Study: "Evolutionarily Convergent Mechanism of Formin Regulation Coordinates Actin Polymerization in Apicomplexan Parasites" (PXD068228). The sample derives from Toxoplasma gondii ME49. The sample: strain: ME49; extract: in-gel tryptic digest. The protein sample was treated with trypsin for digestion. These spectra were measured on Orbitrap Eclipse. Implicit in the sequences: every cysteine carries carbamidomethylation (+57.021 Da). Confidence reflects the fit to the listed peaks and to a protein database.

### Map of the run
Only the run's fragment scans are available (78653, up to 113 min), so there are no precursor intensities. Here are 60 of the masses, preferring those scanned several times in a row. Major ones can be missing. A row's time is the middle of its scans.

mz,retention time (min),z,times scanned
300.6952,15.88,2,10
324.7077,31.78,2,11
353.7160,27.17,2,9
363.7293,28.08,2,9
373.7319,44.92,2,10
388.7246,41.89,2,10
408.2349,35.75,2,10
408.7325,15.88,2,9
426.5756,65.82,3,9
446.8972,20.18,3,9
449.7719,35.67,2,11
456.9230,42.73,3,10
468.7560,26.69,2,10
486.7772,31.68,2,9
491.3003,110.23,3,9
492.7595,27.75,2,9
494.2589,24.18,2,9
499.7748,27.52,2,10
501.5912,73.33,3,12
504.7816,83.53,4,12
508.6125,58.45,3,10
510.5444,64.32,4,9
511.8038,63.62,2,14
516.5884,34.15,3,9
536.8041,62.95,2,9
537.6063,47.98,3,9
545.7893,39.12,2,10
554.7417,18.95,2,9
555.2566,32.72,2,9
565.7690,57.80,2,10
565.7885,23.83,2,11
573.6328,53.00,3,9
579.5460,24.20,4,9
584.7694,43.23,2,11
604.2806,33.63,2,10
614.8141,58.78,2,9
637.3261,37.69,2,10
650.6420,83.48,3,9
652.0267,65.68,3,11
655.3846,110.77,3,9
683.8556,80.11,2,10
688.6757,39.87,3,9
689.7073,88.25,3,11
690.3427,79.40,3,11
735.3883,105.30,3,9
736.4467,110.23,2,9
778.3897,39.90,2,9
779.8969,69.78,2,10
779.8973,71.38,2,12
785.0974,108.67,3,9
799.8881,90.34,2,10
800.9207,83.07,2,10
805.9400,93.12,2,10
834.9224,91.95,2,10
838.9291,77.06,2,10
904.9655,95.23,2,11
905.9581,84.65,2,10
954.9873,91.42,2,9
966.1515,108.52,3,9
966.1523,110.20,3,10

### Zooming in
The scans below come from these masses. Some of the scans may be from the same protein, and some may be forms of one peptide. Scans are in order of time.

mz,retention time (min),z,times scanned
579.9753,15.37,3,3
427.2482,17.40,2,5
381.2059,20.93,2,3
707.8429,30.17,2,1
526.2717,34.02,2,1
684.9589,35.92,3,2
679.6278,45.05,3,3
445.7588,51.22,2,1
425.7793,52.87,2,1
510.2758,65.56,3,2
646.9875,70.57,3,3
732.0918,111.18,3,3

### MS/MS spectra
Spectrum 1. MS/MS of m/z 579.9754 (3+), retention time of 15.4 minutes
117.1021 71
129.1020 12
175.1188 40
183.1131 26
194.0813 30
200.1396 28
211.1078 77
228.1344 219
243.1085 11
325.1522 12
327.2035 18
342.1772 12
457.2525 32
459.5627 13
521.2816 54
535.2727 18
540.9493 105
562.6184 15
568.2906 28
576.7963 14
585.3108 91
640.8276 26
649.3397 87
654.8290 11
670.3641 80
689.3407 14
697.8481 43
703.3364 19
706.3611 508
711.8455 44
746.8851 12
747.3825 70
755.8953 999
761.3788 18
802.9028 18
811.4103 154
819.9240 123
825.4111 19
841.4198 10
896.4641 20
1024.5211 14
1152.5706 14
Peptide candidates:
- VQVNQQQSRPNANVR, probability 99%
Labelled peaks: 175.1188 y1; 200.1396 a2; 211.1078 b2-NH3; 228.1344 b2; 243.1085 int NQ; 327.2035 b3; 342.1772 int QVN; 457.2525 y8^2+; 521.2816 y9^2+; 576.7963 y10-NH3^2+; 585.3108 y10^2+; 640.8276 y11-NH3^2+; 649.3397 y11^2+; 670.3641 y6; 697.8481 y12-NH3^2+; 706.3611 y12^2+; 746.8851 y13-H2O^2+; 747.3825 y13-NH3^2+; 755.8953 y13^2+; 811.4103 y14-NH3^2+; 819.9240 y14^2+; 896.4641 y8-NH3; 1024.5211 y9-NH3

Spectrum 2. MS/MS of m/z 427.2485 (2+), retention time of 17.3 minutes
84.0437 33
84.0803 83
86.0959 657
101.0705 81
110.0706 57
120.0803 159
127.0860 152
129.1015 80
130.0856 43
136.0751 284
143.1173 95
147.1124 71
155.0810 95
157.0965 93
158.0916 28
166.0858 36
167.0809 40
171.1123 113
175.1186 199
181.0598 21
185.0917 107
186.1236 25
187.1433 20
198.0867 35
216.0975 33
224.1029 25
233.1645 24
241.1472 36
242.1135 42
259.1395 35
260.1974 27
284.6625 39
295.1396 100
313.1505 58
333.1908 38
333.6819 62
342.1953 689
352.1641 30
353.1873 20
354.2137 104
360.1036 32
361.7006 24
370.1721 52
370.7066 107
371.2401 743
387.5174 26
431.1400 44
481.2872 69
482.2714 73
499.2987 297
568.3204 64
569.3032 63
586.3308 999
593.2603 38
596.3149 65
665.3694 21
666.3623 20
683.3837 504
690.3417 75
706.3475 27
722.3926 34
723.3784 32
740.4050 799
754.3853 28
Peptide candidates:
- LGPSQPVR, probability 99%
Labelled peaks: 84.0437 immonium Q-NH3; 86.0959 immonium L/I; 101.0705 immonium Q; 127.0860 int GP-CO; 143.1173 a2; 155.0810 int GP; 157.0965 int PS-CO; 158.0916 y1-NH3; 167.0809 int PS-H2O; 171.1123 b2; 175.1186 y1; 185.0917 int PS; 198.0867 int SQ-H2O; 216.0975 int SQ; 224.1029 int GPS-H2O; 242.1135 int GPS; 284.6625 y5-H2O^2+; 295.1396 int PSQ-H2O; 313.1505 int PSQ; 333.1908 y6-H2O^2+; 333.6819 y6-NH3^2+; 342.1953 y6^2+; 354.2137 y3-NH3; 361.7006 y7-H2O^2+; 370.1721 int GPSQ; 370.7066 y7^2+; 371.2401 y3; 481.2872 y4-H2O; 482.2714 y4-NH3; 499.2987 y4; 568.3204 y5-H2O; 569.3032 y5-NH3; 586.3308 y5; 665.3694 y6-H2O; 666.3623 y6-NH3; 683.3837 y6; 722.3926 y7-H2O; 723.3784 y7-NH3; 740.4050 y7

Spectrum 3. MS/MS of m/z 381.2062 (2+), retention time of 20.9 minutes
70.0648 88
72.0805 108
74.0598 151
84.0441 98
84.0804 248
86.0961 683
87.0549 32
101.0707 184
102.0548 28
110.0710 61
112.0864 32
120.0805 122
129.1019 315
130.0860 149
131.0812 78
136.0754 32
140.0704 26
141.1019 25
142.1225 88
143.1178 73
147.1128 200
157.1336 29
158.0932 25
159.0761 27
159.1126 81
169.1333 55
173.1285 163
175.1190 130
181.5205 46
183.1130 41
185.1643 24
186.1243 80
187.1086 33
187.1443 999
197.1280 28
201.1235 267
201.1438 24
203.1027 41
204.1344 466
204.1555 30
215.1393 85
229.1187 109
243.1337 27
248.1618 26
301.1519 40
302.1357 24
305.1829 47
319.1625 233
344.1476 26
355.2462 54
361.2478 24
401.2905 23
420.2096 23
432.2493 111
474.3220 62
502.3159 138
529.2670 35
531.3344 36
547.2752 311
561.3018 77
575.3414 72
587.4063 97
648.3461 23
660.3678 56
Peptide candidates:
- TIDLDGK, probability 99%
Labelled peaks: 74.0598 a1; 84.0804 immonium K-NH3; 86.0961 immonium L/I; 129.1019 y1-H2O; 130.0860 y1-NH3; 147.1128 y1; 186.1243 y2-H2O; 187.1086 y2-NH3; 187.1443 a2; 197.1280 b2-H2O; 201.1235 int ID-CO; 204.1344 y2; 215.1393 b2; 229.1187 int ID; 301.1519 y3-H2O; 302.1357 y3-NH3; 319.1625 y3; 344.1476 int DLD; 432.2493 y4; 529.2670 y5-H2O; 547.2752 y5; 660.3678 y6

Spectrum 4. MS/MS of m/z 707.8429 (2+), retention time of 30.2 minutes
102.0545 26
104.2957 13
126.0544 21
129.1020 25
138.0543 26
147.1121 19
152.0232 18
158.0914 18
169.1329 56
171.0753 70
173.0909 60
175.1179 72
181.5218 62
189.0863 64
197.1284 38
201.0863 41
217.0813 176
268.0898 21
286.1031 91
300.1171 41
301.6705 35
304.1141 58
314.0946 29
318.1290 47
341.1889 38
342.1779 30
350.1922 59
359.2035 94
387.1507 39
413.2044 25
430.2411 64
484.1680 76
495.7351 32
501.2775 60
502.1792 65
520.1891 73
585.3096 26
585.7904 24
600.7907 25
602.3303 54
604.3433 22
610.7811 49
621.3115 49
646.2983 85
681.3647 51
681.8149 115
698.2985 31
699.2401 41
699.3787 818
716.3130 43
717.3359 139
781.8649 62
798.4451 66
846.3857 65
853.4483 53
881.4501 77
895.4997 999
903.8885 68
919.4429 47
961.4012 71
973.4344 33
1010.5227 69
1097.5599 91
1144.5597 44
Peptide candidates:
- TDTSDPVPTAAPSR, probability 99%
Labelled peaks: 158.0914 y1-NH3; 169.1329 int PV-CO; 173.0909 int TA; 175.1179 y1; 189.0863 a2; 197.1284 int PV; 217.0813 b2; 286.1031 int DTS-H2O; 300.1171 b3-H2O; 304.1141 int DTS; 318.1290 b3; 341.1889 y3-H2O; 342.1779 y3-NH3; 350.1922 y7^2+; 359.2035 y3; 387.1507 b4-H2O; 430.2411 y4; 501.2775 y5; 502.1792 b5-H2O; 520.1891 b5; 602.3303 y6; 681.3647 y7-H2O; 698.2985 b7-H2O; 699.3787 y7; 716.3130 b7; 798.4451 y8; 895.4997 y9; 1010.5227 y10; 1097.5599 y11

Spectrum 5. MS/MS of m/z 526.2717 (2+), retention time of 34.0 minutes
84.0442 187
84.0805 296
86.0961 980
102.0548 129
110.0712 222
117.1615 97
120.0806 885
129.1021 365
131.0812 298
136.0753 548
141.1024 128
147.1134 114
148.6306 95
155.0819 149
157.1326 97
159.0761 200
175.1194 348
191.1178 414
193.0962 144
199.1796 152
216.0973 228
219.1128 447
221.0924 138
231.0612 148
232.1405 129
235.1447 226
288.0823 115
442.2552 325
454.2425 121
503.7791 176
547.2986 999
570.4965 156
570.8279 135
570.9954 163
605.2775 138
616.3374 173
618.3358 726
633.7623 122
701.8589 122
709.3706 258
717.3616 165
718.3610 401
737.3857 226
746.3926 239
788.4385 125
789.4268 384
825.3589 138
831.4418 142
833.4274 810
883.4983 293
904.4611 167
Peptide candidates:
- FASQAPQFR, probability 99%
Labelled peaks: 84.0442 immonium Q-NH3; 120.0806 immonium F; 175.1194 y1; 191.1178 a2; 219.1128 b2; 547.2986 y4; 618.3358 y5; 746.3926 y6; 833.4274 y7; 904.4611 y8

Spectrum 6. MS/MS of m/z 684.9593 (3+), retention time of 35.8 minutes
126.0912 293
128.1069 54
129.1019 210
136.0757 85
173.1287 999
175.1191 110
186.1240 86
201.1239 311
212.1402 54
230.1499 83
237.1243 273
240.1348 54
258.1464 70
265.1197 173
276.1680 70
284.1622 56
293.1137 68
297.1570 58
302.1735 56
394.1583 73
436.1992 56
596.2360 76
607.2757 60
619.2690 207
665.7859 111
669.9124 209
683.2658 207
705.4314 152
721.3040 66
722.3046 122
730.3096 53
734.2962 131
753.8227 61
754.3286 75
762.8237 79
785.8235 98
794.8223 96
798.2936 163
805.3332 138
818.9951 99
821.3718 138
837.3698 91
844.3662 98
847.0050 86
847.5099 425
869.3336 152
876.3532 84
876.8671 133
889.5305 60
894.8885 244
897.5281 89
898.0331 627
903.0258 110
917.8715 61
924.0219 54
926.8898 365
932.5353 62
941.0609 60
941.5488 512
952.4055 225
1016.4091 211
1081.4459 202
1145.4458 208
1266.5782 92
Peptide candidates:
- TVTYEEGKEFADSCNM[Oxidation]R, probability 99%
Labelled peaks: 136.0757 immonium Y; 173.1287 a2; 175.1191 y1; 201.1239 b2; 284.1622 b3-H2O; 302.1735 b3; 436.1992 y3; 596.2360 y4; 619.2690 y5-CH4SO; 665.7859 y11^2+; 683.2658 y5; 721.3040 y12-H2O^2+; 730.3096 y12^2+; 734.2962 y6-CH4SO; 785.8235 y13-H2O^2+; 794.8223 y13^2+; 798.2936 y6; 805.3332 y7-CH4SO; 844.3662 y14-CH4SO^2+; 869.3336 y7; 876.3532 y14^2+; 894.8885 y15-CH4SO^2+; 917.8715 y15-H2O^2+; 926.8898 y15^2+; 952.4055 y8-CH4SO; 1016.4091 y8; 1081.4459 y9-CH4SO; 1145.4458 y9

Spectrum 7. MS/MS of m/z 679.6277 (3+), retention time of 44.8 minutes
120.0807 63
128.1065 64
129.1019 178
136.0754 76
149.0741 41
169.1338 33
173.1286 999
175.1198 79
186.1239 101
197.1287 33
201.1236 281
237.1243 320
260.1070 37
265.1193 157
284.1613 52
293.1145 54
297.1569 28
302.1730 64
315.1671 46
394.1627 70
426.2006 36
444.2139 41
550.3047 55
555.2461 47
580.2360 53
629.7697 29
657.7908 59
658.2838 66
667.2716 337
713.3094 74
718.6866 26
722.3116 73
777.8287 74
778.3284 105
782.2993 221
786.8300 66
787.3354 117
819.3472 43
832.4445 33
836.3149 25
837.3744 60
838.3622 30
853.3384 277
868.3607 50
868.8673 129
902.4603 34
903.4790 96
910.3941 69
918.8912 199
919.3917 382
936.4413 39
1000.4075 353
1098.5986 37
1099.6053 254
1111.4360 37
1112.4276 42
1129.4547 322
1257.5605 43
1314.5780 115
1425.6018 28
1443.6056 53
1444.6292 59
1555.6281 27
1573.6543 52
Compared with scan 6, this peptide measures about 15.99 Da lighter. The peaks in common include scan 6's b2, b3 and y1. Shifted by that mass: scan 6's y4 to 580.2360, y5 to 667.2716, y6 to 782.2993, y7 to 853.3384, y8 to 1000.4075.
Peptide candidates:
- TVTYEEGKEFADSCNMR, probability 99%
Labelled peaks: 120.0807 immonium F; 136.0754 immonium Y; 173.1286 a2; 175.1198 y1; 186.1239 int GK; 201.1236 b2; 237.1243 int TY-CO; 265.1193 int TY; 284.1613 b3-H2O; 293.1145 int YE; 297.1569 int EGK-H2O; 302.1730 b3; 315.1671 int EGK; 394.1627 int TYE; 444.2139 int EEGK; 580.2360 y4; 657.7908 y11^2+; 667.2716 y5; 713.3094 y12-H2O^2+; 722.3116 y12^2+; 777.8287 y13-H2O^2+; 778.3284 y13-NH3^2+; 782.2993 y6; 786.8300 y13^2+; 787.3354 y13^2+ isotope; 836.3149 y7-NH3; 853.3384 y7; 868.3607 y14^2+; 918.8912 y15^2+; 919.3917 y15^2+ isotope; 1000.4075 y8; 1111.4360 y9-H2O; 1112.4276 y9-NH3; 1129.4547 y9; 1257.5605 y10; 1314.5780 y11; 1425.6018 y12-H2O; 1443.6056 y12; 1555.6281 y13-NH3

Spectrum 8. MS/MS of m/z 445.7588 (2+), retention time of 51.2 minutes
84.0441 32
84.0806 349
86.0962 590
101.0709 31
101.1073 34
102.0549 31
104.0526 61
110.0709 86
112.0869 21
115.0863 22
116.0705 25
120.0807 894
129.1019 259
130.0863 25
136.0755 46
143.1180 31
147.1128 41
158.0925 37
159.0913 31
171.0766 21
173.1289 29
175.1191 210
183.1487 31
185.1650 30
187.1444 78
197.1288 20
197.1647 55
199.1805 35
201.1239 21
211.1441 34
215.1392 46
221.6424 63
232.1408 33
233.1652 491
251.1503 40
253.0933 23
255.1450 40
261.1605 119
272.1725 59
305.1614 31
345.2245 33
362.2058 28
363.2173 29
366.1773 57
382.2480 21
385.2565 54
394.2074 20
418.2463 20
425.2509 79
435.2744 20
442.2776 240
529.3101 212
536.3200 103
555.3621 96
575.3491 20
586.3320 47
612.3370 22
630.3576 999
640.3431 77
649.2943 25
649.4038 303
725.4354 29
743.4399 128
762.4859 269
Peptide candidates:
- FLTSPLGR, probability 99%
Labelled peaks: 86.0962 immonium L/I; 112.0869 immonium R-NH3; 120.0807 immonium F; 158.0925 y1-NH3; 175.1191 y1; 183.1487 int PL-CO; 187.1444 int LT-CO; 197.1288 int LT-H2O; 211.1441 int PL; 215.1392 int LT; 221.6424 y4^2+; 232.1408 y2; 233.1652 a2; 261.1605 b2; 345.2245 y3; 362.2058 b3; 363.2173 y7-H2O^2+; 425.2509 y4-NH3; 442.2776 y4; 529.3101 y5; 630.3576 y6; 725.4354 y7-H2O; 743.4399 y7

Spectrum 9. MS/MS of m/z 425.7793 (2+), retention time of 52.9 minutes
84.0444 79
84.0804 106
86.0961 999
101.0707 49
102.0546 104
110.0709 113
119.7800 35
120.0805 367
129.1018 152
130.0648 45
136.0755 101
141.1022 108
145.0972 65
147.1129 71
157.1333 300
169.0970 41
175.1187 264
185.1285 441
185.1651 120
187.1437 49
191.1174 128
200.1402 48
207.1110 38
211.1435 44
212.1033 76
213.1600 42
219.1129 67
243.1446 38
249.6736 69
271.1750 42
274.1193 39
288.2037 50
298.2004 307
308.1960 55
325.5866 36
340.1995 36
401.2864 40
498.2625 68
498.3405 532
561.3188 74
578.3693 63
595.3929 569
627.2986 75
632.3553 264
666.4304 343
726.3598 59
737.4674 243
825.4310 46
Peptide candidates:
- LAAPPLIR, probability 99%
Labelled peaks: 86.0961 immonium L/I; 141.1022 int AP-CO; 157.1333 a2; 169.0970 int AP; 175.1187 y1; 185.1285 b2; 211.1435 int PL; 249.6736 y4^2+; 271.1750 y2-NH3; 288.2037 y2; 298.2004 y5^2+; 308.1960 int PPL; 401.2864 y3; 498.3405 y4; 578.3693 y5-NH3; 595.3929 y5; 666.4304 y6; 737.4674 y7

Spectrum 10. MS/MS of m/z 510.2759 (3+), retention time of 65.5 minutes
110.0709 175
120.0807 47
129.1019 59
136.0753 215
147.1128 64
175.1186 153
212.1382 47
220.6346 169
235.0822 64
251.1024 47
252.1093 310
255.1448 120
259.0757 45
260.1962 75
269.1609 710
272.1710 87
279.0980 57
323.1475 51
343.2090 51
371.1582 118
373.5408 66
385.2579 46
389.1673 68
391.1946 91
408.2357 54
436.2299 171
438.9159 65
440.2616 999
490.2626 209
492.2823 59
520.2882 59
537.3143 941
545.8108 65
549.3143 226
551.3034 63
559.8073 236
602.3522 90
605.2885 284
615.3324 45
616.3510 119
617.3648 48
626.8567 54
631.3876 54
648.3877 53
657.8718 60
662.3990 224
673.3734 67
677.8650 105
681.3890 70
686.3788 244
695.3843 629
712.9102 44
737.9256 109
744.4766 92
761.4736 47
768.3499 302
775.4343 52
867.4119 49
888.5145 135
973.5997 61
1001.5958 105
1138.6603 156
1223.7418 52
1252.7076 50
Peptide candidates:
- GAHGIIIVYDVTDR, probability 99%
Labelled peaks: 110.0709 immonium H; 136.0753 immonium Y; 175.1186 y1; 323.1475 b4; 391.1946 y3; 408.2357 a5; 436.2299 b5; 490.2626 y4; 520.2882 b10^2+; 549.3143 b6; 605.2885 y5; 662.3990 b7; 677.8650 b13^2+; 761.4736 b8; 768.3499 y6; 867.4119 y7

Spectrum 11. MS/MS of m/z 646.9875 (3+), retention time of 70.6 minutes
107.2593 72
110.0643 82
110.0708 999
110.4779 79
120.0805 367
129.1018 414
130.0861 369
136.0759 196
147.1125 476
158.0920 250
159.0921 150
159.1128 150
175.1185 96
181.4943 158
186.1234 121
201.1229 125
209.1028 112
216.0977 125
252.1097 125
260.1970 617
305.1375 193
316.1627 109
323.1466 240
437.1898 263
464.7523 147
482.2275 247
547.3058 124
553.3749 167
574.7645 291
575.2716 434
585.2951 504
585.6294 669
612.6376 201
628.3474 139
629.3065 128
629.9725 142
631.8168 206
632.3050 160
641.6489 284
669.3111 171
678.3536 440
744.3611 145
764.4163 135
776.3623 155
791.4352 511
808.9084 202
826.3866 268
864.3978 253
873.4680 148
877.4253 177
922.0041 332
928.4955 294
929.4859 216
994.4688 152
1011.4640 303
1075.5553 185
Peptide candidates:
- NAHNVEQAFHIMASEIK, probability 99%
Labelled peaks: 110.0708 immonium H; 120.0805 immonium F; 129.1018 y1-H2O; 130.0861 y1-NH3; 147.1125 y1; 158.0920 a2; 209.1028 int AH; 252.1097 int HN; 260.1970 y2; 305.1375 b3-H2O; 323.1466 b3; 437.1898 b4; 464.7523 y8^2+; 547.3058 y5; 574.7645 b10^2+; 585.2951 y15^3+; 585.6294 y15^3+ isotope; 678.3536 y6; 791.4352 y7; 808.9084 y14^2+; 864.3978 b8; 928.4955 y8; 1011.4640 b9; 1075.5553 y9

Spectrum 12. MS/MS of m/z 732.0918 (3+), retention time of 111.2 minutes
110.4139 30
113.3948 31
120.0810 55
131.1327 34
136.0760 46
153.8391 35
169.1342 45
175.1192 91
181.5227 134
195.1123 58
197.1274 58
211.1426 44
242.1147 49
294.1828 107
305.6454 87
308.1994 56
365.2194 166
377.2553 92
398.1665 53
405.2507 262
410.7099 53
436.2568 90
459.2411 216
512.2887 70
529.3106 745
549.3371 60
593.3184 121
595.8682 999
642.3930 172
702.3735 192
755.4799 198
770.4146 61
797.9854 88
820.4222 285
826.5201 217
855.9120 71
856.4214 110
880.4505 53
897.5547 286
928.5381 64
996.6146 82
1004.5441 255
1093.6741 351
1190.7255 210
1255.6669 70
Peptide candidates:
- ALPGSSSPPPLPPVAALLPGSLR, probability 99%
Labelled peaks: 169.1342 int PV-CO; 175.1192 y1; 195.1123 int PP; 197.1274 int PV; 211.1426 int LP; 242.1147 int PGS; 294.1828 int PPV; 308.1994 int PPL; 365.2194 int PPVA; 405.2507 y8-NH3^2+; 436.2568 int PPVAA; 512.2887 y5-NH3; 529.3106 y5; 549.3371 int PPVAAL; 595.8682 y12^2+; 642.3930 y6; 755.4799 y7; 797.9854 y16^2+; 826.5201 y8; 897.5547 y9; 928.5381 y19^2+; 996.6146 y10; 1004.5441 b11; 1093.6741 y11; 1190.7255 y12

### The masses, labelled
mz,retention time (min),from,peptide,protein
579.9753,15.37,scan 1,VQVNQQQSRPNANVR,"Small GTP binding protein rab1a, putative (A0A125YLS2)"
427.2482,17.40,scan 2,LGPSQPVR,"Small GTP binding protein rab1a, putative (A0A125YLS2)"
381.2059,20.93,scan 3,TIDLDGK,"Small GTP binding protein rab1a, putative (A0A125YLS2)"
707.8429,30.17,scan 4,TDTSDPVPTAAPSR,Uncharacterized protein (S8GEH3)
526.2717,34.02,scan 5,FASQAPQFR,Uncharacterized protein (S8GEH3)
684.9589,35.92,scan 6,TVTYEEGKEFADSCNM[Oxidation]R,"Small GTP binding protein rab1a, putative (A0A125YLS2)"
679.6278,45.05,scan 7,TVTYEEGKEFADSCNMR,"Small GTP binding protein rab1a, putative (A0A125YLS2)"
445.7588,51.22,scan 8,FLTSPLGR,Uncharacterized protein (S8GEH3)
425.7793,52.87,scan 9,LAAPPLIR,Uncharacterized protein (S8GEH3)
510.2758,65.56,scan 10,GAHGIIIVYDVTDR,"Small GTP binding protein rab1a, putative (A0A125YLS2)"
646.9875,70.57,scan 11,NAHNVEQAFHIMASEIK,"Small GTP binding protein rab1a, putative (A0A125YLS2)"
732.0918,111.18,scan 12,ALPGSSSPPPLPPVAALLPGSLR,Uncharacterized protein (S8GEH3)

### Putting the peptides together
- Scans 1, 2, 3, 6, 7, 10 and 11: 6 peptides of Small GTP binding protein rab1a, putative (TGME49_214770, A0A125YLS2). These scans cover residues 49-55, 80-93, 130-146, 154-170 and 173-195 of its 202 residues.
- Scans 4, 5, 8, 9 and 12: 5 peptides of Uncharacterized protein (TGME49_234270, S8GEH3). These scans cover residues 282-289, 390-398, 827-834 and 1131-1167 of its 2214 residues.